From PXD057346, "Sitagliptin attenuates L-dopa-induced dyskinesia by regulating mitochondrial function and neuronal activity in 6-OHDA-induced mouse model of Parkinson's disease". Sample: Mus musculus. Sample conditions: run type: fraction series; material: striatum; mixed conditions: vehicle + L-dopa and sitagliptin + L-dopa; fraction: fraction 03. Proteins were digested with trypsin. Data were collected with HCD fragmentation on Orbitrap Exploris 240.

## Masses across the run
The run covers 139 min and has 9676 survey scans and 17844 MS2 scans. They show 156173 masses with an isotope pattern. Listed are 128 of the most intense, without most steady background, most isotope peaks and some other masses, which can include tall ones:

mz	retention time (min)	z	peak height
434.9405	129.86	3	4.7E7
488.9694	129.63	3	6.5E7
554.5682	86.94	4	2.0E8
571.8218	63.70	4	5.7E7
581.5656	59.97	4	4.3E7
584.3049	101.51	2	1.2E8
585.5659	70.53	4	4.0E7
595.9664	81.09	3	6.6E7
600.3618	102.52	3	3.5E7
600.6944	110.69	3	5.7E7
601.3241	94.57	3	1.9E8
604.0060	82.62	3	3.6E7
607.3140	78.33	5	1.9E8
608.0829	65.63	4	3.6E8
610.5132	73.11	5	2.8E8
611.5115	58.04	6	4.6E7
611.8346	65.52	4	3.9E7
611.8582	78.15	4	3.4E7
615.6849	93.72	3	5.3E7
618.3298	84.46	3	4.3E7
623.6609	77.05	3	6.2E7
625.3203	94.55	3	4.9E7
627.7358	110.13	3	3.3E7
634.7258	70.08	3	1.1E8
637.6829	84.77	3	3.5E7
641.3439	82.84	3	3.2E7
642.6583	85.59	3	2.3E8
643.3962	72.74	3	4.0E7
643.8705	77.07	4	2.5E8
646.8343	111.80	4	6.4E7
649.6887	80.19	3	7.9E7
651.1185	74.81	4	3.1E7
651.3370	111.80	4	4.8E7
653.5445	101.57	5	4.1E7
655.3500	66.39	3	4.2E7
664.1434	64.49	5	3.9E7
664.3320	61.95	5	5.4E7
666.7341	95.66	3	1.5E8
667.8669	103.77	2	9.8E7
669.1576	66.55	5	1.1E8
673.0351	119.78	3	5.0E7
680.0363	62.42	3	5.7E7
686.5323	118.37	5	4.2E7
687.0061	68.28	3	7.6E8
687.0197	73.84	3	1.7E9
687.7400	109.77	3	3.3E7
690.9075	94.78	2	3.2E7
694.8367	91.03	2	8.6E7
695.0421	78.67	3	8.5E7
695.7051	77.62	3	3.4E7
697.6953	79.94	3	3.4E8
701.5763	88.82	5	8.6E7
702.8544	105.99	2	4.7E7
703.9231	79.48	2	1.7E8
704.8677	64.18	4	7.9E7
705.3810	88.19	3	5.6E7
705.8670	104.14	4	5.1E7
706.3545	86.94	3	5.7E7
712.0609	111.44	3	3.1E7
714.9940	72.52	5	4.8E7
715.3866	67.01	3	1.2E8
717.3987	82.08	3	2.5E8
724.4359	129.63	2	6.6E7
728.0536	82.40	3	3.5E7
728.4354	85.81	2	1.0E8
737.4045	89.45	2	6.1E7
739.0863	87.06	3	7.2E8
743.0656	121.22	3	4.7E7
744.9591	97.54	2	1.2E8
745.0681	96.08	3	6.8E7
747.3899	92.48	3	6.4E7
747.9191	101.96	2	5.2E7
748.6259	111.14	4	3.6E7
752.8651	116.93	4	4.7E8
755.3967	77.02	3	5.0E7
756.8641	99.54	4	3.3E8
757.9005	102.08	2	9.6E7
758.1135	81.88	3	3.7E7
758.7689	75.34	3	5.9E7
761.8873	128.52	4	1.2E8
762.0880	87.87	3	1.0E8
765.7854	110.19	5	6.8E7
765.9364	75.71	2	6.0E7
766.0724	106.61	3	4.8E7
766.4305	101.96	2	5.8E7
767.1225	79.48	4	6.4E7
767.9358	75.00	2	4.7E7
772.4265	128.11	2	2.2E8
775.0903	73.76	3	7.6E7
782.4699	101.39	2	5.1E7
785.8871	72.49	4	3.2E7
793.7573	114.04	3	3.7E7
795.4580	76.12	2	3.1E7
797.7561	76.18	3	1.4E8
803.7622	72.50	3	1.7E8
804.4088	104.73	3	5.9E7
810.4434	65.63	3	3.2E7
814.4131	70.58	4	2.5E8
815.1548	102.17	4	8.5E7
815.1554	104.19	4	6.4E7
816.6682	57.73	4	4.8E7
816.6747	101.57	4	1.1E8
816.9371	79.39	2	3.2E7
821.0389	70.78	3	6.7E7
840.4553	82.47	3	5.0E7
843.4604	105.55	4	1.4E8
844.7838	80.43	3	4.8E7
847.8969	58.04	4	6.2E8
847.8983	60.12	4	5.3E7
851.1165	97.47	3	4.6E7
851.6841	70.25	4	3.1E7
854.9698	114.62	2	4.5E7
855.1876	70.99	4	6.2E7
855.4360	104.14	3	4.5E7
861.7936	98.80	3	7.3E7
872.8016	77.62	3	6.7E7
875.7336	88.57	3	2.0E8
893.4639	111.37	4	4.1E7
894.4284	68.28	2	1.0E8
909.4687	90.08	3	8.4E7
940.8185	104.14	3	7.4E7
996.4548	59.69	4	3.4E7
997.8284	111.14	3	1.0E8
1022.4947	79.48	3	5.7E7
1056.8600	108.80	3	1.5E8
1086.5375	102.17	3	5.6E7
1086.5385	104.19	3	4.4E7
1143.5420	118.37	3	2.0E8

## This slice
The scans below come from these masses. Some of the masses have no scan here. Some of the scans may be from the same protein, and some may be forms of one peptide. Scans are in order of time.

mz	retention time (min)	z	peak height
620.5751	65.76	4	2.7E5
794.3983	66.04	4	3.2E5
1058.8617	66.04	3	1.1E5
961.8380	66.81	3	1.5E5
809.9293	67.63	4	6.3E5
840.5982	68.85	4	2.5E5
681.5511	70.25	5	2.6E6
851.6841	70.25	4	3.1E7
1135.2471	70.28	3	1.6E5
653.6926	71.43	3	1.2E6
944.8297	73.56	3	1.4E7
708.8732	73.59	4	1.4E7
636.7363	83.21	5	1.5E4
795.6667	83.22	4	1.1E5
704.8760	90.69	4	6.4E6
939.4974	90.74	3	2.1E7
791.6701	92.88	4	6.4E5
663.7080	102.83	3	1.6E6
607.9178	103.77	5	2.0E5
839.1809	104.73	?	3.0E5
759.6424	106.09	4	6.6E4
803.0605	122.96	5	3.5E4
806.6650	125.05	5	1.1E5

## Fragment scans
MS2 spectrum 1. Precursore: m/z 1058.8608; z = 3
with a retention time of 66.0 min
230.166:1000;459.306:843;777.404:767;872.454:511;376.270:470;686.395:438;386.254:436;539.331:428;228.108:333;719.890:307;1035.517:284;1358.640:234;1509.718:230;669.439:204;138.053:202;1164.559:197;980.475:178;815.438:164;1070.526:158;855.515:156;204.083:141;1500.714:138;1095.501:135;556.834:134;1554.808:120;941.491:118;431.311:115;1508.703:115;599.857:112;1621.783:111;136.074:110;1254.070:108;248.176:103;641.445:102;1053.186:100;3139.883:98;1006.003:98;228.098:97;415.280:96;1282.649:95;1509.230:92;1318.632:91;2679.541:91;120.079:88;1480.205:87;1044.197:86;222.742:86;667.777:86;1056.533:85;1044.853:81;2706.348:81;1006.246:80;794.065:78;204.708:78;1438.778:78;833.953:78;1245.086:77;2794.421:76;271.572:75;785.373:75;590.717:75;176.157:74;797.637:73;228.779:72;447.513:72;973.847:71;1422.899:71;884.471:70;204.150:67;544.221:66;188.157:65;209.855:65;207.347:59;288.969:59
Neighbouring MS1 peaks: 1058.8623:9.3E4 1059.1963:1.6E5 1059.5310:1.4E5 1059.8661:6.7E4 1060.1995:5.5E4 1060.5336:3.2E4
Candidate sequences:
  TK(tmt)PIWTRNPDDITNEEYGEFYK(tmt) [0.98]
Matched peaks: 230.166 -> tag ion | 459.306 -> b2+ | 777.404 -> b11++ | 872.454 -> y5+ | 376.270 -> y1+ | 686.395 -> y3+ | 539.331 -> y2+ | 719.890 -> b10++ | 1035.517 -> y6+ | 1358.640 -> y20++ | 669.439 -> b4+ | 1164.559 -> y7+ | 815.438 -> y4+ | 1070.526 -> b16++ | 855.515 -> b5+ | 556.834 -> b7++ | 941.491 -> b14++ | 431.311 -> a2+ | 1621.783 -> y11+ | 136.074 -> immonium Y | 641.445 -> a4+ | 1053.186 -> parent-NH3+++ | 1006.003 -> b15++ | 1318.632 -> b20++ | 120.079 -> immonium F | 1438.778 -> b10+ | 833.953 -> b12++ | 1245.086 -> b19++ | 884.471 -> b13++

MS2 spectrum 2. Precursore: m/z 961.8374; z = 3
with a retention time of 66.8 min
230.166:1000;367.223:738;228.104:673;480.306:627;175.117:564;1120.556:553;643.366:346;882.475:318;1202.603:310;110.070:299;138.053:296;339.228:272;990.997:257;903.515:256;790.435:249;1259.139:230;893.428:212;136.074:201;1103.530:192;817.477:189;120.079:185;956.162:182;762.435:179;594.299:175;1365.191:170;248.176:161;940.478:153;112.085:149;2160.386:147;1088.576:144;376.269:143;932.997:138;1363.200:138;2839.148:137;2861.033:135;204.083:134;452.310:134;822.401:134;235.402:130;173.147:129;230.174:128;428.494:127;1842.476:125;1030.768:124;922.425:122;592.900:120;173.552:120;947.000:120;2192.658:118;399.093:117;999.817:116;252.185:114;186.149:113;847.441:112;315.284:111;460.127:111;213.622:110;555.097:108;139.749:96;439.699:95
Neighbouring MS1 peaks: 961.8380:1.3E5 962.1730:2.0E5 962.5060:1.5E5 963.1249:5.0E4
Candidate sequences:
  (tmt)-HIYFITGETK(tmt)DQVANSAFVER [0.99]
Matched peaks: 230.166 -> tag ion | 367.223 -> b1+ | 480.306 -> b2+ | 175.117 -> y1+ | 1120.556 -> y10+ | 643.366 -> b3+ | 882.475 -> b11++ | 1202.603 -> y19++ | 110.070 -> immonium H | 339.228 -> a1+ | 990.997 -> y16++ | 903.515 -> b5+ | 790.435 -> b4+ | 1259.139 -> y20++ | 893.428 -> y8+ | 136.074 -> immonium Y | 1103.530 -> y10-NH3+ | 120.079 -> immonium F | 956.162 -> parent-NH3+++ | 762.435 -> a4+ | 940.478 -> y15++ | 112.085 -> immonium R-NH3 | 1088.576 -> b15++ | 452.310 -> a2+ | 822.401 -> y7+ | 847.441 -> y13++

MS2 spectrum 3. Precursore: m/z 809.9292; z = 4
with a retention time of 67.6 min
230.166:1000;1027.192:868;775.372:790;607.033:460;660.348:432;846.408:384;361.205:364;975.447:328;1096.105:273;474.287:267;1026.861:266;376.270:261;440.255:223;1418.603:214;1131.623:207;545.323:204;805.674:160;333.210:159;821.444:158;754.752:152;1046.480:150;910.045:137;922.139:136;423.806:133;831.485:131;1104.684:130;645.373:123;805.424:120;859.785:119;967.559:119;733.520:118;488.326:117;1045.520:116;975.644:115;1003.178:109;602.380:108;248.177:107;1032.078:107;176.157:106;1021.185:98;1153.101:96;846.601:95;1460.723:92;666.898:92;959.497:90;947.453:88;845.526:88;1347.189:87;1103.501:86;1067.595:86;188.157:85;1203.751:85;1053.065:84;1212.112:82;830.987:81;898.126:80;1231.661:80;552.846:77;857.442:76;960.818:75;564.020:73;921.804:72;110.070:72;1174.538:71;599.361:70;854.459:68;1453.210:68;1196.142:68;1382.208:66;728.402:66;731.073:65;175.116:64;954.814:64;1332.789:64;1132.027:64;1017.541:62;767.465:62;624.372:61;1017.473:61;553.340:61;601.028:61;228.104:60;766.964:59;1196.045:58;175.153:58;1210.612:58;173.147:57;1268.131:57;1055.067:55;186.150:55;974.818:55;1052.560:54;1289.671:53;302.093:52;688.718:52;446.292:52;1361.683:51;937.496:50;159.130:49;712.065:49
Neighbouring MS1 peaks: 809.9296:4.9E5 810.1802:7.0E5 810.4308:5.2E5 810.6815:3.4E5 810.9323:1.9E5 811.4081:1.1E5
Candidate sequences:
  (tmt)-MLADDAEAGAEDEK(tmt)EVEELK(tmt)K(tmt) [0.99]
Matched peaks: 230.166 -> tag ion | 775.372 -> b5+ | 607.033 -> y9+++ | 660.348 -> b4+ | 846.408 -> b6+ | 361.205 -> b1+ | 975.447 -> b7+ | 1096.105 -> y13++ | 474.287 -> b2+ | 376.270 -> y1+ | 1418.603 -> b12+ | 1131.623 -> y14++ | 545.323 -> b3+ | 805.674 -> parent-NH3++++ | 333.210 -> a1+ | 821.444 -> y16+++ | 754.752 -> y14+++ | 1046.480 -> b8+ | 910.045 -> y9++ | 922.139 -> y19+++ 13C | 423.806 -> y3++ | 1104.684 -> y5+ | 645.373 -> y10+++ | 805.424 -> parent-H2O++++ | 859.785 -> y17+++ | 967.559 -> y10++ | 733.520 -> y2+ | 488.326 -> y4++ | 975.644 -> y4+ | 602.380 -> y6++ | 1032.078 -> y11++ | 846.601 -> y3+ | 666.898 -> y7++ | 959.497 -> y20+++ | 947.453 -> a7+ | 845.526 -> y8++ | 1103.501 -> b9+ | 1067.595 -> y12++ | 1203.751 -> y6+ | 898.126 -> y18+++ | 1231.661 -> y16++ | 552.846 -> y5++ | 564.020 -> y8+++ | 921.804 -> y19+++ | 1174.538 -> b10+ | 1196.142 -> y15++ | 1382.208 -> y19++ | 731.073 -> y13+++ | 1332.789 -> y7+ | 1017.473 -> b15++ | 1196.045 -> b18++ | 302.093 -> int(ADD) | 446.292 -> a2+ | 712.065 -> y12+++

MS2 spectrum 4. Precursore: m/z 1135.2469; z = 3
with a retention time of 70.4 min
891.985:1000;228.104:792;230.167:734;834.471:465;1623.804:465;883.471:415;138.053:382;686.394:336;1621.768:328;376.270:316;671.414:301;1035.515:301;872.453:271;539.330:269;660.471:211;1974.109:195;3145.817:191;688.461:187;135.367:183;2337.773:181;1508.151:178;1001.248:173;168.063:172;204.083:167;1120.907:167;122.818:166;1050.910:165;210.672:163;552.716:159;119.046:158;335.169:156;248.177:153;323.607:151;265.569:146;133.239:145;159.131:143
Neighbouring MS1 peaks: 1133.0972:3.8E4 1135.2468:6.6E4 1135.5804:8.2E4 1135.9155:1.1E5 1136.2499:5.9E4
Against scan 1, the neutral mass is about 229.16 Da heavier. Shared peaks include that scan's y1+, y2+, y3+, y5+, y6+ and y11+. Shifted by that mass, divided by the ion's charge: that scan's b2+ to 688.461, b7++ to 671.414, b10++ to 834.471, b11++ to 891.985.
Candidate sequences:
  (tmt)-TK(tmt)PIWTRNPDDITNEEYGEFYK(tmt) [0.90]
Matched peaks: 891.985 -> b11++ | 230.167 -> tag ion | 834.471 -> b10++ | 883.471 -> b11-NH3++ | 686.394 -> y3+ | 1621.768 -> y11+ | 376.270 -> y1+ | 671.414 -> b7++ | 1035.515 -> y6+ | 872.453 -> y5+ | 539.330 -> y2+ | 660.471 -> a2+ | 688.461 -> b2+

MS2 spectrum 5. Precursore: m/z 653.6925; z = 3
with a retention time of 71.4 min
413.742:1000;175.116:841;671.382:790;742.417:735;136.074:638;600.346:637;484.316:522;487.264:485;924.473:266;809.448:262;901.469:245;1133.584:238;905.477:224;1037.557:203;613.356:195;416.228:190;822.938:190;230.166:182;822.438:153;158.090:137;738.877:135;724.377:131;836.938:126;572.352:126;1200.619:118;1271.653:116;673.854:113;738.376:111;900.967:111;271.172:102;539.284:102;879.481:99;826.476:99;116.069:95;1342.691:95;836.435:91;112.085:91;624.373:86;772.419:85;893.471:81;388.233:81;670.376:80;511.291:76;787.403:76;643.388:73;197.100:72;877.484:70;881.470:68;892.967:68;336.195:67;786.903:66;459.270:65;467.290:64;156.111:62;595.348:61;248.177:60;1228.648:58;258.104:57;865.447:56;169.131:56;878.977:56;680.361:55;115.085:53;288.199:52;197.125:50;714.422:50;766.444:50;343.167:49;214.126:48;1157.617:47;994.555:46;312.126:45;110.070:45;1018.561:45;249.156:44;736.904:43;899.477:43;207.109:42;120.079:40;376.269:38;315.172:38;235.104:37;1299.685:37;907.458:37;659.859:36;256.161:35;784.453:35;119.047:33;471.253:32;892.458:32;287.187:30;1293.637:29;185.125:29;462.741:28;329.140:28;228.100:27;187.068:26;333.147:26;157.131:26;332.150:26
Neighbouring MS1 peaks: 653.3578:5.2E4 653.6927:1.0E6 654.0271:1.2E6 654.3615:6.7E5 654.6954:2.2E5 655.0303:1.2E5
Candidate sequences:
  (tmt)-GEALAAYLDGREPVLR [0.99]
Matched peaks: 413.742 -> y7++ | 175.116 -> y1+ | 671.382 -> b5+ | 742.417 -> b6+ | 136.074 -> immonium Y | 600.346 -> b4+ | 484.316 -> y4+ | 487.264 -> b3+ | 924.473 -> y8-NH3+ | 809.448 -> y7-NH3+ | 1133.584 -> b9+ | 905.477 -> b7+ | 1037.557 -> y9-NH3+ | 613.356 -> y5+ | 416.228 -> b2+ | 230.166 -> tag ion | 158.090 -> y1-NH3+ | 738.877 -> b12++ 13C | 836.938 -> y15++ | 572.352 -> a4+ | 1200.619 -> y10-NH3+ | 1271.653 -> y11-NH3+ | 673.854 -> b11++ | 738.376 -> b12++ | 271.172 -> y2-NH3+ | 826.476 -> y7+ | 1342.691 -> y12-NH3+ | 836.435 -> b14++ | 112.085 -> immonium R-NH3 | 772.419 -> y14++ | 388.233 -> a2+ | 787.403 -> b13++ 13C | 643.388 -> a5+ | 877.484 -> a7+ | 786.903 -> b13++ | 459.270 -> a3+ | 467.290 -> y4-NH3+ | 595.348 -> y5-H2O+ | 169.131 -> int(PV-CO) | 680.361 -> y12++ | 288.199 -> y2+ | 197.125 -> int(PV) | 714.422 -> a6+ | 343.167 -> int(GRE) | 214.126 -> int(GR) | 1018.561 -> b8+ | 736.904 -> y13++ | 207.109 -> int(AY-CO) | 235.104 -> int(AY) | 256.161 -> int(ALA) | 471.253 -> y8++ | 287.187 -> b1+ | 185.125 -> int(AL) | 462.741 -> y8-NH3++ | 157.131 -> int(AL-CO)

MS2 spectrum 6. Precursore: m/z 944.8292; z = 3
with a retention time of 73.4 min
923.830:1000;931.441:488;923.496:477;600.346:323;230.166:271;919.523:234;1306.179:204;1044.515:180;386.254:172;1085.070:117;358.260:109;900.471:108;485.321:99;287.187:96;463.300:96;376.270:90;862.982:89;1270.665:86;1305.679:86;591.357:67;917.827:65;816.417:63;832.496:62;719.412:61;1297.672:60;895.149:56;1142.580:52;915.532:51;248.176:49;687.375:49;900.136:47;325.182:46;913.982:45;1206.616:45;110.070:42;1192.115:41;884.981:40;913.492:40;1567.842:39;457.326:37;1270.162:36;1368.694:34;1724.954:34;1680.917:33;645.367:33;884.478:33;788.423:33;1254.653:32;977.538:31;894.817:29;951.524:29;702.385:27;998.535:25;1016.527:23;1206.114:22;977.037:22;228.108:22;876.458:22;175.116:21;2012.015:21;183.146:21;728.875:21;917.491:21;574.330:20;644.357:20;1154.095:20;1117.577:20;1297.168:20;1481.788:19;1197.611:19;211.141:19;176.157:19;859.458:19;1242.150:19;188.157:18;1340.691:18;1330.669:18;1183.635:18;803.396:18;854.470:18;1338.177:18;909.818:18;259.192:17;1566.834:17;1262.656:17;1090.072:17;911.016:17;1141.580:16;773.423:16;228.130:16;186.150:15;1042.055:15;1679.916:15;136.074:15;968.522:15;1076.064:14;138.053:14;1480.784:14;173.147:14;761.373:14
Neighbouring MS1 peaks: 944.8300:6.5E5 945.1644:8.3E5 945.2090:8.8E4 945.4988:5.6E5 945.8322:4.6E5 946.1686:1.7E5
Candidate sequences:
  (tmt)-GVVDSEDLPLNISREM(ox)LQQSK(tmt) [0.99]
Matched peaks: 923.830 -> parent-CH4SO+++ 13C | 931.441 -> b7+ | 923.496 -> parent-CH4SO+++ | 600.346 -> b4+ | 230.166 -> tag ion | 919.523 -> y14-CH4SO++ | 1044.515 -> b8+ | 386.254 -> b2+ | 358.260 -> a2+ | 485.321 -> b3+ | 287.187 -> b1+ | 463.300 -> y2+ | 376.270 -> y1+ | 591.357 -> y3+ | 816.417 -> b6+ | 832.496 -> y5+ | 719.412 -> y4+ | 915.532 -> y6-CH4SO+ | 687.375 -> b5+ | 325.182 -> int(PLN) | 457.326 -> a3+ | 1368.694 -> b11+ | 1724.954 -> y13-CH4SO+ | 788.423 -> a6+ | 1254.653 -> b10+ | 951.524 -> y14++ | 702.385 -> y4-NH3+ | 1016.527 -> a8+ | 574.330 -> y3-NH3+ | 1481.788 -> b12+ | 259.192 -> a1+ | 1141.580 -> b9+

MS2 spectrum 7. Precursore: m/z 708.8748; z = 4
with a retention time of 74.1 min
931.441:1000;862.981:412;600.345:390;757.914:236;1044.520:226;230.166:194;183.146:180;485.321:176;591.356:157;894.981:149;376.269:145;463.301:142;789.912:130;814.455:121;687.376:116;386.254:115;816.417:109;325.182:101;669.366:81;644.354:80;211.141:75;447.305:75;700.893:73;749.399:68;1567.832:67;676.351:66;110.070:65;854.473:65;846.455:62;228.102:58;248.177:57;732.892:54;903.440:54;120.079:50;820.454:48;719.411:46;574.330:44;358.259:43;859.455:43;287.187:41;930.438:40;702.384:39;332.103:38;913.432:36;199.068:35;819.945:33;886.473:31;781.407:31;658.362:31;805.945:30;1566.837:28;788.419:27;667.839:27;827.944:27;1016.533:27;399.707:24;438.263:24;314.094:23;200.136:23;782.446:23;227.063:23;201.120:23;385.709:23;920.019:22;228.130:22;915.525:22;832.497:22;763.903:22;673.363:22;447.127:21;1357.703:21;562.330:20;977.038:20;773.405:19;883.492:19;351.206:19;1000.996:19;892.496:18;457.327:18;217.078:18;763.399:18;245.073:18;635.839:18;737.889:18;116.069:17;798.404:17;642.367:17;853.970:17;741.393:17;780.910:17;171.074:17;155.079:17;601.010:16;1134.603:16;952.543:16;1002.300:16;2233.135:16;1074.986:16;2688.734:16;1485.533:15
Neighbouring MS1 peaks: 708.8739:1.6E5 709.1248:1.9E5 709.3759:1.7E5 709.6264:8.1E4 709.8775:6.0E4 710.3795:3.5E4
The same neutral mass as scan 6, in a different charge state. Recurring here: that scan's b6+, b7+, b8+, y1+, y2+, y3+, y4+ and y5+.
Candidate sequences:
  (tmt)-GVVDSEDLPLNISREM(ox)LQQSK(tmt) [0.99]
Matched peaks: 931.441 -> b7+ | 862.981 -> y13-CH4SO++ | 600.345 -> b4+ | 757.914 -> y11-CH4SO++ | 1044.520 -> b8+ | 230.166 -> tag ion | 183.146 -> int(LP-CO) | 485.321 -> b3+ | 591.356 -> y3+ | 894.981 -> y13++ | 376.269 -> y1+ | 463.301 -> y2+ | 789.912 -> y11++ | 814.455 -> y12-CH4SO++ | 687.376 -> b5+ | 386.254 -> b2+ | 816.417 -> b6+ | 325.182 -> int(PLN) | 669.366 -> b5-H2O+ | 644.354 -> y9-CH4SO++ | 211.141 -> int(LP) | 700.893 -> y10-CH4SO++ | 676.351 -> y9++ | 846.455 -> y12++ | 732.892 -> y10++ | 719.411 -> y4+ | 574.330 -> y3-NH3+ | 358.259 -> a2+ | 287.187 -> b1+ | 702.384 -> y4-NH3+ | 332.103 -> int(DSE) | 913.432 -> b7-H2O+ | 199.068 -> int(SE-H2O) | 886.473 -> y13-NH3++ | 781.407 -> y11-NH3++ | 788.419 -> a6+ | 667.839 -> y9-NH3++ | 1016.533 -> a8+ | 438.263 -> int(LPLN) | 314.094 -> int(DSE-H2O) | 200.136 -> int(LN-CO) | 227.063 -> int(ED-H2O) | 201.120 -> int(IS) | 228.130 -> int(LN) | 915.525 -> y6-CH4SO+ | 832.497 -> y5+ | 447.127 -> int(DSED) | 351.206 -> y4-H2O++ | 1000.996 -> b16++ | 457.327 -> a3+ | 217.078 -> int(SE) | 245.073 -> int(ED) | 798.404 -> b6-H2O+ | 780.910 -> y11-H2O++ | 2233.135 -> y17+

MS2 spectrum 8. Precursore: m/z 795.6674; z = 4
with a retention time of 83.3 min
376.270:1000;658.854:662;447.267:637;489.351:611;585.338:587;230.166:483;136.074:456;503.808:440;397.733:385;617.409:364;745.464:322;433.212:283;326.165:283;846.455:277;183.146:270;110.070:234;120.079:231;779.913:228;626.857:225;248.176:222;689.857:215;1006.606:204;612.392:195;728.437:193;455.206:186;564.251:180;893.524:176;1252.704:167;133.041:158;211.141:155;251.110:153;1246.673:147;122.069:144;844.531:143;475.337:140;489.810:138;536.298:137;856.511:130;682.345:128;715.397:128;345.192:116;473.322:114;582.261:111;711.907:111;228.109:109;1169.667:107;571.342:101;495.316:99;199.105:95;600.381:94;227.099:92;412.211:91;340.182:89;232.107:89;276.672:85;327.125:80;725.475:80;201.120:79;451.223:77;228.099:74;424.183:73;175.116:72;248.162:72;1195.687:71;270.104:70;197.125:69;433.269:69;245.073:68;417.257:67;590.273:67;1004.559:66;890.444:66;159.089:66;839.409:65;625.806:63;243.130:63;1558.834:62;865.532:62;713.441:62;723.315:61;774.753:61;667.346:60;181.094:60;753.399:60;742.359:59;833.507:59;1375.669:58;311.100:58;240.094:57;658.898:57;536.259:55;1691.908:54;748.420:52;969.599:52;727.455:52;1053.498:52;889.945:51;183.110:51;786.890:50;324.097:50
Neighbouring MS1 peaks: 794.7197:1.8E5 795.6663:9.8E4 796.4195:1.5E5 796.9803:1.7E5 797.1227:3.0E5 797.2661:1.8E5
Candidate sequences:
  (tmt)-KHGLEVIYM(ox)IEPIDEYC(cam)VQQLK(tmt) [0.85]
  K(tmt)HGLEVIYM(ox)IEPIDEYC(cam)VQQLK(tmt) [0.15]
The site of the modification is ambiguous.
Matched peaks (top candidate): 376.270 -> y1+ | 658.854 -> b9++ | 447.267 -> b6++ | 489.351 -> y2+ | 585.338 -> b8++ | 230.166 -> tag ion | 136.074 -> immonium Y | 503.808 -> b7++ | 397.733 -> b5++ | 617.409 -> y3+ | 745.464 -> y4+ | 326.165 -> int(PID) | 183.146 -> int(PI-CO) | 110.070 -> immonium H | 779.913 -> b11++ | 1006.606 -> b7+ | 728.437 -> y4-NH3+ | 455.206 -> int(EPID) | 893.524 -> b6+ | 1252.704 -> b9-CH4SO+ | 133.041 -> immonium C(cam) | 211.141 -> int(PI) | 844.531 -> y5+ | 715.397 -> b10++ | 1169.667 -> b8+ | 495.316 -> b2+ | 199.105 -> int(EP-CO) | 600.381 -> y3-NH3+ | 227.099 -> int(EP) | 340.182 -> int(IEP) | 276.672 -> b3++ | 424.183 -> int(IYM(ox)) | 248.162 -> b2++ | 245.073 -> int(DE) | 1004.559 -> y6+ | 243.130 -> int(LE) | 1558.834 -> b11+ | 865.532 -> a6+ | 311.100 -> int(YM(ox)) | 727.455 -> y4-H2O+ | 324.097 -> int(YC(cam))

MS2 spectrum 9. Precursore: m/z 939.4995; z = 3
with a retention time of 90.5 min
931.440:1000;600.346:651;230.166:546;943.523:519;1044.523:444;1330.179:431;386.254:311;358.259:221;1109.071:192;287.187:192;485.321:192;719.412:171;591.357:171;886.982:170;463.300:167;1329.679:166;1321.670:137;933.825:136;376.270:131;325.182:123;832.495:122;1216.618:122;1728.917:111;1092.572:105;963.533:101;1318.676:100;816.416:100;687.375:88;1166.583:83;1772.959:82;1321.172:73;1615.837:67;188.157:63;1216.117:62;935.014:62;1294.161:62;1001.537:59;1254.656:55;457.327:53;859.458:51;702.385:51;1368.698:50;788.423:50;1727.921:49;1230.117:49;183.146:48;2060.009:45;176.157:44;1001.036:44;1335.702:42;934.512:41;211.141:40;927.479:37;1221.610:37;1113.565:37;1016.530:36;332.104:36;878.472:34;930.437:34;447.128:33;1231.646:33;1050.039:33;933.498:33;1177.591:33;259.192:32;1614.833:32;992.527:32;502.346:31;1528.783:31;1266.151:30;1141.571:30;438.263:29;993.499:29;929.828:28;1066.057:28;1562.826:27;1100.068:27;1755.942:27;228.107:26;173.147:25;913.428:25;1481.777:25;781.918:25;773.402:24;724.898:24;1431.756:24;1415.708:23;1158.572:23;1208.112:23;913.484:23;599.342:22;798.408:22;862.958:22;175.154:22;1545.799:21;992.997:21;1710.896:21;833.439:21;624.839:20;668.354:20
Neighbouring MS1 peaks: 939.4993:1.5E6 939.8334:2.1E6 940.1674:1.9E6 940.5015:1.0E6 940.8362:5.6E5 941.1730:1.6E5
Compared with scan 6, this peptide measures about 15.99 Da lighter. Recurring here: that scan's b10+, b11+, b12+, y1+, y2+, y3+, y4+ and y5+. Shifted by that mass, divided by the ion's charge: that scan's y14++ to 943.523.
Candidate sequences:
  (tmt)-GVVDSEDLPLNISREMLQQSK(tmt) [0.99]
Matched peaks: 931.440 -> b7+ | 600.346 -> b4+ | 230.166 -> tag ion | 943.523 -> y14++ | 1044.523 -> b8+ | 386.254 -> b2+ | 358.259 -> a2+ | 1109.071 -> y17++ | 287.187 -> b1+ | 485.321 -> b3+ | 719.412 -> y4+ | 591.357 -> y3+ | 886.982 -> y13++ | 463.300 -> y2+ | 933.825 -> parent-NH3+++ | 376.270 -> y1+ | 325.182 -> int(PLN) | 832.495 -> y5+ | 1216.618 -> y19++ 13C | 1092.572 -> y7+ | 963.533 -> y6+ | 1318.676 -> y9-NH3+ | 816.416 -> b6+ | 687.375 -> b5+ | 1166.583 -> y18++ | 1772.959 -> y13+ | 1216.117 -> y19++ | 935.014 -> y14-NH3++ | 1001.537 -> y15++ 13C | 1254.656 -> b10+ | 457.327 -> a3+ | 702.385 -> y4-NH3+ | 1368.698 -> b11+ | 788.423 -> a6+ | 183.146 -> int(LP-CO) | 1001.036 -> y15++ | 1335.702 -> y9+ | 934.512 -> y14-H2O++ | 211.141 -> int(LP) | 927.479 -> b15++ | 1113.565 -> b18++ | 1016.530 -> a8+ | 332.104 -> int(DSE) | 878.472 -> y13-NH3++ | 447.128 -> int(DSED) | 1231.646 -> y8-NH3+ | 933.498 -> parent-H2O+++ | 1177.591 -> b19++ | 259.192 -> a1+ | 992.527 -> y15-NH3++ | 1141.571 -> b9+ | 438.263 -> int(LPLN) | 993.499 -> b16++ 13C | 1562.826 -> y11+ | 1100.068 -> y17-H2O++ | 1755.942 -> y13-NH3+ | 913.428 -> b7-H2O+ | 1481.777 -> b12+ | 781.918 -> y11++ | 773.402 -> y11-NH3++ | 724.898 -> y10++ | 1431.756 -> y10-NH3+ | 798.408 -> b6-H2O+ | 862.958 -> b14++ | 1545.799 -> y11-NH3+ | 992.997 -> b16++ | 624.839 -> y8++ | 668.354 -> y9++

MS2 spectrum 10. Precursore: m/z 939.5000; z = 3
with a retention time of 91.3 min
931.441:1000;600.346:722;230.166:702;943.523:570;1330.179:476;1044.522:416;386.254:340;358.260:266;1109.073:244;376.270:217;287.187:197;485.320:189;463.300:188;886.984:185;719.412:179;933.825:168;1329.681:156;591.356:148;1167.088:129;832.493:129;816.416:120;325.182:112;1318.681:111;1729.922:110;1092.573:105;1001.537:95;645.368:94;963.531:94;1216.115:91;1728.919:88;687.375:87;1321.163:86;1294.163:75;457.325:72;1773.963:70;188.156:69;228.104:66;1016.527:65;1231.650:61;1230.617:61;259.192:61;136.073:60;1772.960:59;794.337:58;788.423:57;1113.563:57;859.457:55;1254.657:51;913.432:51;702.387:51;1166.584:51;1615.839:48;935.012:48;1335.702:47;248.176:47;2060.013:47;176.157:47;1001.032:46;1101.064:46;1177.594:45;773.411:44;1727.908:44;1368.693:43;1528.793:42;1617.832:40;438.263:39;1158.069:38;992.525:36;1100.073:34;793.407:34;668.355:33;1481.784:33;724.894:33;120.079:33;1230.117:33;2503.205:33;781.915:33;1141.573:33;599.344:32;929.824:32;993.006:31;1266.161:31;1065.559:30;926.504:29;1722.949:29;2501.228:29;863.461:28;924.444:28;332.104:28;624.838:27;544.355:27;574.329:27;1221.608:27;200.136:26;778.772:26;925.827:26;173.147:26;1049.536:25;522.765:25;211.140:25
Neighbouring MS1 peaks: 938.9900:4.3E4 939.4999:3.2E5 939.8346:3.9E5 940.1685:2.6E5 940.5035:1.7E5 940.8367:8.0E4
The same precursor as scan 9. The peaks in common include that scan's y11++, y13+, y13++, y14++, y15++, y17++, y18++ and y19++.
Candidate sequences:
  (tmt)-GVVDSEDLPLNISREMLQQSK(tmt) [0.99]
Matched peaks: 931.441 -> b7+ | 600.346 -> b4+ | 230.166 -> tag ion | 943.523 -> y14++ | 1044.522 -> b8+ | 386.254 -> b2+ | 358.260 -> a2+ | 1109.073 -> y17++ | 376.270 -> y1+ | 287.187 -> b1+ | 485.320 -> b3+ | 463.300 -> y2+ | 886.984 -> y13++ | 719.412 -> y4+ | 933.825 -> parent-NH3+++ | 591.356 -> y3+ | 1167.088 -> y18++ 13C | 832.493 -> y5+ | 816.416 -> b6+ | 325.182 -> int(PLN) | 1318.681 -> y9-NH3+ | 1092.573 -> y7+ | 1001.537 -> y15++ 13C | 963.531 -> y6+ | 1216.115 -> y19++ | 687.375 -> b5+ | 457.325 -> a3+ | 1773.963 -> y13+ 13C | 1016.527 -> a8+ | 1231.650 -> y8-NH3+ | 259.192 -> a1+ | 1772.960 -> y13+ | 788.423 -> a6+ | 1113.563 -> b18++ | 1254.657 -> b10+ | 913.432 -> b7-H2O+ | 702.387 -> y4-NH3+ | 1166.584 -> y18++ | 935.012 -> y14-NH3++ | 1335.702 -> y9+ | 1001.032 -> y15++ | 1177.594 -> b19++ | 1368.693 -> b11+ | 438.263 -> int(LPLN) | 1158.069 -> y18-NH3++ | 992.525 -> y15-NH3++ | 1100.073 -> y17-H2O++ | 668.355 -> y9++ | 1481.784 -> b12+ | 724.894 -> y10++ | 781.915 -> y11++ | 1141.573 -> b9+ | 993.006 -> b16++ | 1065.559 -> y16++ | 332.104 -> int(DSE) | 624.838 -> y8++ | 574.329 -> y3-NH3+ | 1049.536 -> b17++ | 211.140 -> int(LP)

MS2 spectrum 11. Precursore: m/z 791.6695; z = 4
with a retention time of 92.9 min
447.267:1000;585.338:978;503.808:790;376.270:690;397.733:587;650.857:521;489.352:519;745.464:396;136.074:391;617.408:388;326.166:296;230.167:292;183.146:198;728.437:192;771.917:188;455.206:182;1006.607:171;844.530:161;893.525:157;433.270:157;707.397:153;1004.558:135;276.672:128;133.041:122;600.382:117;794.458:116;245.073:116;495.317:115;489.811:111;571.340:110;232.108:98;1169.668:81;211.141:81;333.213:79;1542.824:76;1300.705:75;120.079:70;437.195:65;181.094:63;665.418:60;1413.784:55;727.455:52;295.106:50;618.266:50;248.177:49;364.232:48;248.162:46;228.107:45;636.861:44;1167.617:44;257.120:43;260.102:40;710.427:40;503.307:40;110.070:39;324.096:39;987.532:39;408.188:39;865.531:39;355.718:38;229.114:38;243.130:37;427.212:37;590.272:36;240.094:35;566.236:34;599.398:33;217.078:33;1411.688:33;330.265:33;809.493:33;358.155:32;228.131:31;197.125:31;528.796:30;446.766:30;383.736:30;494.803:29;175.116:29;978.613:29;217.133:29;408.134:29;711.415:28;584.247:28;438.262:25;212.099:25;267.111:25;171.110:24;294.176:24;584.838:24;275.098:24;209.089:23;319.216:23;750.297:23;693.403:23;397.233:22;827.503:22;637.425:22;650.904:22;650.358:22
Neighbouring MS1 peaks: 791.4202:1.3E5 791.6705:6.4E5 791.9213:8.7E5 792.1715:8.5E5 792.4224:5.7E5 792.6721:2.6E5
Against scan 8, this peptide measures about 15.99 Da lighter. Recurring here: scan 8's b8+, b8++, y1+, y2+, y3+, y4+, y5+ and y6+. Moved by the same mass, divided by the ion's charge: that scan's b9++ to 650.857, b10++ to 707.397, b11+ to 1542.824, b11++ to 771.917.
Candidate sequences:
  (tmt)-KHGLEVIYMIEPIDEYC(cam)VQQLK(tmt) [0.70]
  K(tmt)HGLEVIYMIEPIDEYC(cam)VQQLK(tmt) [0.30]
The site of the modification is ambiguous.
Matched peaks (top candidate): 447.267 -> b6++ | 585.338 -> b8++ | 503.808 -> b7++ | 376.270 -> y1+ | 397.733 -> b5++ | 650.857 -> b9++ | 489.352 -> y2+ | 745.464 -> y4+ | 136.074 -> immonium Y | 617.408 -> y3+ | 326.166 -> int(PID) | 230.167 -> tag ion | 183.146 -> int(PI-CO) | 728.437 -> y4-NH3+ | 771.917 -> b11++ | 455.206 -> int(EPID) | 1006.607 -> b7+ | 844.530 -> y5+ | 893.525 -> b6+ | 707.397 -> b10++ | 1004.558 -> y6+ | 276.672 -> b3++ | 133.041 -> immonium C(cam) | 600.382 -> y3-NH3+ | 794.458 -> b5+ | 245.073 -> int(DE) | 495.317 -> b2+ | 232.108 -> int(C(cam)V-CO) | 1169.668 -> b8+ | 211.141 -> int(PI) | 333.213 -> b4++ | 1542.824 -> b11+ | 1300.705 -> b9+ | 665.418 -> b4+ | 1413.784 -> b10+ | 727.455 -> y4-H2O+ | 295.106 -> int(YM) | 618.266 -> int(PIDEY) | 248.162 -> b2++ | 1167.617 -> y7+ | 257.120 -> int(QQ) | 260.102 -> int(C(cam)V) | 110.070 -> immonium H | 324.096 -> int(YC(cam)) | 987.532 -> y6-NH3+ | 408.188 -> int(IYM) | 865.531 -> a6+ | 229.114 -> int(EV) | 243.130 -> int(LE) | 599.398 -> y3-H2O+ | 217.078 -> int(DE-CO) | 1411.688 -> y9+ | 330.265 -> a1+ | 358.155 -> int(IDE) | 228.131 -> int(VQ) | 494.803 -> b7-H2O++ | 978.613 -> a7+ | 408.134 -> int(DEY) | 438.262 -> b6-H2O++ | 267.111 -> int(YM-CO) | 171.110 -> int(GL) | 827.503 -> y5-NH3+ | 637.425 -> a4+

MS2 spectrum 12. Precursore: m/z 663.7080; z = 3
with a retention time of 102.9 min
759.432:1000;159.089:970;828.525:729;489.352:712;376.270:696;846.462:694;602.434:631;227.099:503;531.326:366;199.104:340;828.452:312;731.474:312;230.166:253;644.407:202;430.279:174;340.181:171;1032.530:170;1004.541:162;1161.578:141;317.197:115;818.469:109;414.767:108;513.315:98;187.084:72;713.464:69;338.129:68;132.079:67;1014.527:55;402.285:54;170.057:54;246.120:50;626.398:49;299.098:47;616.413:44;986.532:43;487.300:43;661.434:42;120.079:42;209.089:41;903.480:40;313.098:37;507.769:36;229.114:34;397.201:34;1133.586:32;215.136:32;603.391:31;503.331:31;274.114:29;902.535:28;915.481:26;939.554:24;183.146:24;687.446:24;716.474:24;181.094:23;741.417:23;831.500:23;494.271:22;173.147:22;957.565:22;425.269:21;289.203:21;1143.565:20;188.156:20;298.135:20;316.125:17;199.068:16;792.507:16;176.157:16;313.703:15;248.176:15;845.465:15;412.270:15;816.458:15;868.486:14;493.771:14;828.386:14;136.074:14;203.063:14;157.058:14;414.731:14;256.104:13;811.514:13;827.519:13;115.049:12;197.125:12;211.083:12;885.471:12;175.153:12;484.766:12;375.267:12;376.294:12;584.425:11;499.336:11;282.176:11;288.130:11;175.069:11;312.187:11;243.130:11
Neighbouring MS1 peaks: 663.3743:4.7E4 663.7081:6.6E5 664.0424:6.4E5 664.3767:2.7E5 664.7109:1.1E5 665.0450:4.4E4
Candidate sequences:
  (tmt)-SLTLDSWEPELLK(tmt) [0.99]
Matched peaks: 759.432 -> b5+ | 159.089 -> immonium W | 828.525 -> y5+ | 489.352 -> y2+ | 376.270 -> y1+ | 846.462 -> b6+ | 602.434 -> y3+ | 227.099 -> int(EP) | 531.326 -> b3+ | 199.104 -> int(EP-CO) | 828.452 -> b6-H2O+ | 731.474 -> y4+ | 230.166 -> tag ion | 644.407 -> b4+ | 430.279 -> b2+ | 340.181 -> int(PEL) | 1032.530 -> b7+ | 1004.541 -> a7+ | 1161.578 -> b8+ | 317.197 -> b1+ | 818.469 -> a6+ | 414.767 -> y5++ | 513.315 -> b3-H2O+ | 713.464 -> y4-H2O+ | 1014.527 -> b7-H2O+ | 402.285 -> a2+ | 246.120 -> int(SW-CO) | 626.398 -> b4-H2O+ | 616.413 -> a4+ | 209.089 -> int(EP-H2O) | 229.114 -> int(LD) | 1133.586 -> a8+ | 215.136 -> int(LT) | 503.331 -> a3+ | 274.114 -> int(SW) | 939.554 -> y6-H2O+ | 741.417 -> b5-H2O+ | 957.565 -> y6+ | 289.203 -> a1+ | 1143.565 -> b8-H2O+ | 316.125 -> int(WE) | 412.270 -> b2-H2O+ | 203.063 -> int(DS) | 256.104 -> int(SW-H2O) | 197.125 -> int(LT-H2O) | 584.425 -> y3-H2O+ | 288.130 -> int(WE-CO) | 175.069 -> int(DS-CO) | 243.130 -> int(EL)

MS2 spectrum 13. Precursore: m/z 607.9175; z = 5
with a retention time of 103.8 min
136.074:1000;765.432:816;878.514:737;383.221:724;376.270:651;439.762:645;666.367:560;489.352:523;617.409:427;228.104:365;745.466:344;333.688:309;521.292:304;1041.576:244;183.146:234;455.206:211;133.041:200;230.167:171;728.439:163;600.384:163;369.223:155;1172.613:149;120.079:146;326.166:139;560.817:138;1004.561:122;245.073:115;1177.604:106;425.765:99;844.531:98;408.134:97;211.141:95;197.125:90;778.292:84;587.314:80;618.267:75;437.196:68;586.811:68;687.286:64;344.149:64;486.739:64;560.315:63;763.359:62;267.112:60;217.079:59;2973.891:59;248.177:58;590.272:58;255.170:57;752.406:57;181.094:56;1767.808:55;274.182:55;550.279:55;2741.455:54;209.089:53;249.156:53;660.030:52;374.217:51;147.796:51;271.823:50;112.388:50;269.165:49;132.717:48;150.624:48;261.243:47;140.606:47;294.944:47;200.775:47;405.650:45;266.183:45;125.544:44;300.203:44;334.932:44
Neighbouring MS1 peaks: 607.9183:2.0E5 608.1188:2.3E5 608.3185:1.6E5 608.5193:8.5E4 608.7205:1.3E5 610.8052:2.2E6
Compared with scan 8, this peptide measures about 144.09 Da lighter. Recurring here: that scan's y1+, y2+, y3+, y4+, y5+ and y6+. Moved by the same mass, divided by the ion's charge: that scan's b9++ to 586.811 (b8++ here).
Candidate sequences:
  (tmt)-HGLEVIYMIEPIDEYC(cam)VQQLK(tmt) [0.99]
Matched peaks: 136.074 -> immonium Y | 765.432 -> b5+ | 878.514 -> b6+ | 383.221 -> b5++ | 376.270 -> y1+ | 439.762 -> b6++ | 666.367 -> b4+ | 489.352 -> y2+ | 617.409 -> y3+ | 745.466 -> y4+ | 333.688 -> b4++ | 521.292 -> b7++ | 1041.576 -> b7+ | 183.146 -> int(PI-CO) | 455.206 -> int(EPID) | 133.041 -> immonium C(cam) | 230.167 -> tag ion | 728.439 -> y4-NH3+ | 600.384 -> y3-NH3+ | 1172.613 -> b8+ | 326.166 -> int(PID) | 1004.561 -> y6+ | 245.073 -> int(DE) | 844.531 -> y5+ | 408.134 -> int(DEY) | 211.141 -> int(PI) | 778.292 -> int(PIDEYC(cam)) | 587.314 -> b8++ 13C | 618.267 -> int(PIDEY) | 586.811 -> b8++ | 217.079 -> int(DE-CO) | 374.217 -> b5-H2O++ | 269.165 -> b3++

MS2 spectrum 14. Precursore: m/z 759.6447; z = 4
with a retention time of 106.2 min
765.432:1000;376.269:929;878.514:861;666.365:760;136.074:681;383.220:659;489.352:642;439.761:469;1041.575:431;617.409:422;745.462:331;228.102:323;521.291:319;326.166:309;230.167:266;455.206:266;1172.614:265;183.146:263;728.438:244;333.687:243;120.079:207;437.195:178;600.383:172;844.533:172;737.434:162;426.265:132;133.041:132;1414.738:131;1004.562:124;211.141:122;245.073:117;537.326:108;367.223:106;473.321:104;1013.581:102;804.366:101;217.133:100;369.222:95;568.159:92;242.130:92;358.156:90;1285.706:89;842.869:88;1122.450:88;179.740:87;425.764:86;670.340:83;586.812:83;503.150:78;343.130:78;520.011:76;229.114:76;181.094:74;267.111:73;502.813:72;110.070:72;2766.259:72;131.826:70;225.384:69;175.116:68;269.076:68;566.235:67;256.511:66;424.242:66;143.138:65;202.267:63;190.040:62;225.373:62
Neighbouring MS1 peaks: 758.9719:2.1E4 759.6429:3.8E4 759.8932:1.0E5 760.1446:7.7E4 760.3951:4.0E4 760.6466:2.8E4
Same neutral mass as scan 13, at another charge, but 2 min later. The peaks in common include that scan's b8+, b8++, y1+, y2+, y3+, y4+, y5+ and y6+.
Candidate sequences:
  (tmt)-HGLEVIYMIEPIDEYC(cam)VQQLK(tmt) [0.99]
Matched peaks: 765.432 -> b5+ | 376.269 -> y1+ | 878.514 -> b6+ | 666.365 -> b4+ | 136.074 -> immonium Y | 383.220 -> b5++ | 489.352 -> y2+ | 439.761 -> b6++ | 1041.575 -> b7+ | 617.409 -> y3+ | 745.462 -> y4+ | 521.291 -> b7++ | 326.166 -> int(PID) | 230.167 -> tag ion | 455.206 -> int(EPID) | 1172.614 -> b8+ | 183.146 -> int(PI-CO) | 728.438 -> y4-NH3+ | 333.687 -> b4++ | 600.383 -> y3-NH3+ | 844.533 -> y5+ | 737.434 -> a5+ | 133.041 -> immonium C(cam) | 1414.738 -> b10+ | 1004.562 -> y6+ | 211.141 -> int(PI) | 245.073 -> int(DE) | 537.326 -> b3+ | 367.223 -> b1+ | 1013.581 -> a7+ | 568.159 -> int(DEYC(cam)) | 358.156 -> int(IDE) | 1285.706 -> b9+ | 586.812 -> b8++ | 229.114 -> int(EV) | 110.070 -> immonium H | 424.242 -> b2+

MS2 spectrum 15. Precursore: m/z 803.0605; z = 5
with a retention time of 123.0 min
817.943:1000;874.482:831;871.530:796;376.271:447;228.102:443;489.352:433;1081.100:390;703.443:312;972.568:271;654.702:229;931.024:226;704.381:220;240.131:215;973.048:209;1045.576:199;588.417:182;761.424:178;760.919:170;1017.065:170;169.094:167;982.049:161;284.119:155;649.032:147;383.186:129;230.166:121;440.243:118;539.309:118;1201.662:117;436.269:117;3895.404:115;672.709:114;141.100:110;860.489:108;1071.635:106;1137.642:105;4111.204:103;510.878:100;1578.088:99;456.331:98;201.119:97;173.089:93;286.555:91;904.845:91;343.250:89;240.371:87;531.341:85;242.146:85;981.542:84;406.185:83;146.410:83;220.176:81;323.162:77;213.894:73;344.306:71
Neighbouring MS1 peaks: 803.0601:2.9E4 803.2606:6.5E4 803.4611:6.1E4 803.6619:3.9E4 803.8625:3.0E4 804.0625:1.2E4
Candidate sequences:
  (tmt)-LLLADEN(-nh3)GRVGGINLLTAGALAGVPAASLVTPADVIK(tmt) [0.30]
Matched peaks: 817.943 -> b14++ | 874.482 -> b15++ | 871.530 -> y6+ | 376.271 -> y1+ | 489.352 -> y2+ | 1081.100 -> b20++ | 703.443 -> y4+ | 972.568 -> y7+ | 931.024 -> b16++ | 704.381 -> b12++ | 240.131 -> int(PAA) | 1045.576 -> b19++ | 588.417 -> y3+ | 761.424 -> b13++ 13C | 760.919 -> b13++ | 1017.065 -> b18++ | 169.094 -> int(PA) | 284.119 -> int(PAD) | 383.186 -> int(PADV) | 230.166 -> tag ion | 440.243 -> int(PAASL) | 539.309 -> int(PAASLV) | 1201.662 -> b23++ | 436.269 -> y6++ | 141.100 -> int(PA-CO) | 1071.635 -> y8+ | 1137.642 -> b21++ | 456.331 -> b2+ | 201.119 -> int(SL) | 173.089 -> int(TA) | 343.250 -> b1+ | 242.146 -> int(GAL)

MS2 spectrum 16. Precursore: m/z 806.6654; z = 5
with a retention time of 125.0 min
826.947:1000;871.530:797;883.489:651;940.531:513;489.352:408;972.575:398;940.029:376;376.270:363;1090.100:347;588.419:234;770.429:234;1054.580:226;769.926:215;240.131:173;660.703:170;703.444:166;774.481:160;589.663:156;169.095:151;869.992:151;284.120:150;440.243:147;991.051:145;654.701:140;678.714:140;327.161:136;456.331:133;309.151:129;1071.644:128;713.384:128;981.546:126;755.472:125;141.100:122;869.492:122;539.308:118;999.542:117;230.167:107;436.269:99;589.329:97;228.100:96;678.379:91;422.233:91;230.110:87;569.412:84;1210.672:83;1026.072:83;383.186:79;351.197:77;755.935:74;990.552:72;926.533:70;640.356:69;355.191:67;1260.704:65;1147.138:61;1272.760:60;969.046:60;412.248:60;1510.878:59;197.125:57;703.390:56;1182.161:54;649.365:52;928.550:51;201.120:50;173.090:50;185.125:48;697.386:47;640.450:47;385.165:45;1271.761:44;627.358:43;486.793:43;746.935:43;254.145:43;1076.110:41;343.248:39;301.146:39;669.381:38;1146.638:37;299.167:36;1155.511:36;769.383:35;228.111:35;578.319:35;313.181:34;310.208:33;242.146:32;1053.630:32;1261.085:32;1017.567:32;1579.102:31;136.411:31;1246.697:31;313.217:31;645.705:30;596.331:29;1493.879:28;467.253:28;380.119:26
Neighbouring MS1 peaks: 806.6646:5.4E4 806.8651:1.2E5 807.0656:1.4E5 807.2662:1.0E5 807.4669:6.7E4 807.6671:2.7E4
Candidate sequences:
  (tmt)-LLLADEN(deam)GRVGGINLLTAGALAGVPAASLVTPADVIK(tmt) [0.98]
Matched peaks: 826.947 -> b14++ | 871.530 -> y6+ | 883.489 -> b15++ | 940.531 -> b16++ 13C | 489.352 -> y2+ | 972.575 -> y7+ | 940.029 -> b16++ | 376.270 -> y1+ | 1090.100 -> b20++ | 588.419 -> y3+ | 770.429 -> b13++ 13C | 1054.580 -> b19++ | 769.926 -> b13++ | 240.131 -> int(PAA) | 703.444 -> y4+ | 774.481 -> y5+ | 169.095 -> int(PA) | 284.120 -> int(PAD) | 440.243 -> int(PAASL) | 991.051 -> b17++ 13C | 327.161 -> int(PAAS) | 456.331 -> b2+ | 1071.644 -> y8+ | 713.384 -> b12++ | 755.472 -> b5+ | 141.100 -> int(PA-CO) | 539.308 -> int(PAASLV) | 999.542 -> b7+ | 230.167 -> tag ion | 436.269 -> y6++ | 230.110 -> int(TAG) | 569.412 -> b3+ | 1210.672 -> b23++ | 1026.072 -> b18++ | 383.186 -> int(PADV) | 990.552 -> b17++ | 1147.138 -> b21++ 13C | 1272.760 -> y10+ 13C | 1510.878 -> y13+ | 197.125 -> int(VP) | 1182.161 -> b22++ | 201.120 -> int(SL) | 173.090 -> int(TA) | 185.125 -> int(LA) | 640.450 -> b4+ | 385.165 -> int(TPAD) | 1271.761 -> y10+ | 486.793 -> y7++ | 746.935 -> y13-H2O++ | 254.145 -> int(GVP) | 1076.110 -> y21++ | 343.248 -> b1+ | 301.146 -> int(TAGA) | 1146.638 -> b21++ | 313.181 -> int(AGAL) | 242.146 -> int(GAL) | 1053.630 -> y8-H2O+ | 1017.567 -> b18-NH3++

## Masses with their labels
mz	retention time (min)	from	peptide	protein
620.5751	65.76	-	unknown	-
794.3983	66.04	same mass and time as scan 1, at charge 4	TK(tmt)PIWTRNPDDITNEEYGEFYK(tmt)	Hsp90aa1
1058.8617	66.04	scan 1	TK(tmt)PIWTRNPDDITNEEYGEFYK(tmt)	Hsp90aa1
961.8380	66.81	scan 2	(tmt)-HIYFITGETK(tmt)DQVANSAFVER	Hsp90aa1
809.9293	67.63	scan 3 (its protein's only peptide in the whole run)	(tmt)-MLADDAEAGAEDEK(tmt)EVEELK(tmt)K(tmt)	Zc3h4 (rests on one peptide)
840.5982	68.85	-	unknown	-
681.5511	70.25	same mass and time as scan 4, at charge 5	(tmt)-TK(tmt)PIWTRNPDDITNEEYGEFYK(tmt)	Hsp90aa1
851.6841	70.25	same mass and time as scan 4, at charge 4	(tmt)-TK(tmt)PIWTRNPDDITNEEYGEFYK(tmt)	Hsp90aa1
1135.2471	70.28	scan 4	(tmt)-TK(tmt)PIWTRNPDDITNEEYGEFYK(tmt)	Hsp90aa1
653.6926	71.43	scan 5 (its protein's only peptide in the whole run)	(tmt)-GEALAAYLDGREPVLR	Rasip1 (rests on one peptide)
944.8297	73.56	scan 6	(tmt)-GVVDSEDLPLNISREM(ox)LQQSK(tmt)	Hsp90aa1 (or a close relative)
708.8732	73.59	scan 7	(tmt)-GVVDSEDLPLNISREM(ox)LQQSK(tmt)	Hsp90aa1 (or a close relative)
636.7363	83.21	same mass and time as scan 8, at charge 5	(tmt)-KHGLEVIYM(ox)IEPIDEYC(cam)VQQLK(tmt) (site uncertain)	Hsp90aa1
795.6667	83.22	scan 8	(tmt)-KHGLEVIYM(ox)IEPIDEYC(cam)VQQLK(tmt) (site uncertain)	Hsp90aa1
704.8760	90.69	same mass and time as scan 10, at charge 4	(tmt)-GVVDSEDLPLNISREMLQQSK(tmt)	Hsp90aa1 (or a close relative)
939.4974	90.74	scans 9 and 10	(tmt)-GVVDSEDLPLNISREMLQQSK(tmt)	Hsp90aa1 (or a close relative)
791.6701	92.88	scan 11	(tmt)-KHGLEVIYMIEPIDEYC(cam)VQQLK(tmt) (site uncertain)	Hsp90aa1
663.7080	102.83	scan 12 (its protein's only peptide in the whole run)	(tmt)-SLTLDSWEPELLK(tmt)	Acap3 (rests on one peptide)
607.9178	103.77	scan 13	(tmt)-HGLEVIYMIEPIDEYC(cam)VQQLK(tmt)	Hsp90aa1
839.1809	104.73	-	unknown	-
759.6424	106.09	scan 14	(tmt)-HGLEVIYMIEPIDEYC(cam)VQQLK(tmt)	Hsp90aa1
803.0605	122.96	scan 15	(tmt)-LLLADEN(-nh3)GRVGGINLLTAGALAGVPAASLVTPADVIK(tmt) (only a guess)	Slc25a12, if the peptide is right
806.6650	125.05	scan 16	(tmt)-LLLADEN(deam)GRVGGINLLTAGALAGVPAASLVTPADVIK(tmt)	Slc25a12

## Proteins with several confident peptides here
- Scans 1, 2, 4, 6, 7, 8, 9, 10, 11, 13 and 14: 5 peptides of Heat shock protein HSP 90-alpha (Hsp90aa1, P07901). These scans cover residues 294-315, 388-408, 491-511 and 514-535 of its 733 residues. 1 of the peptides could also come from a close relative.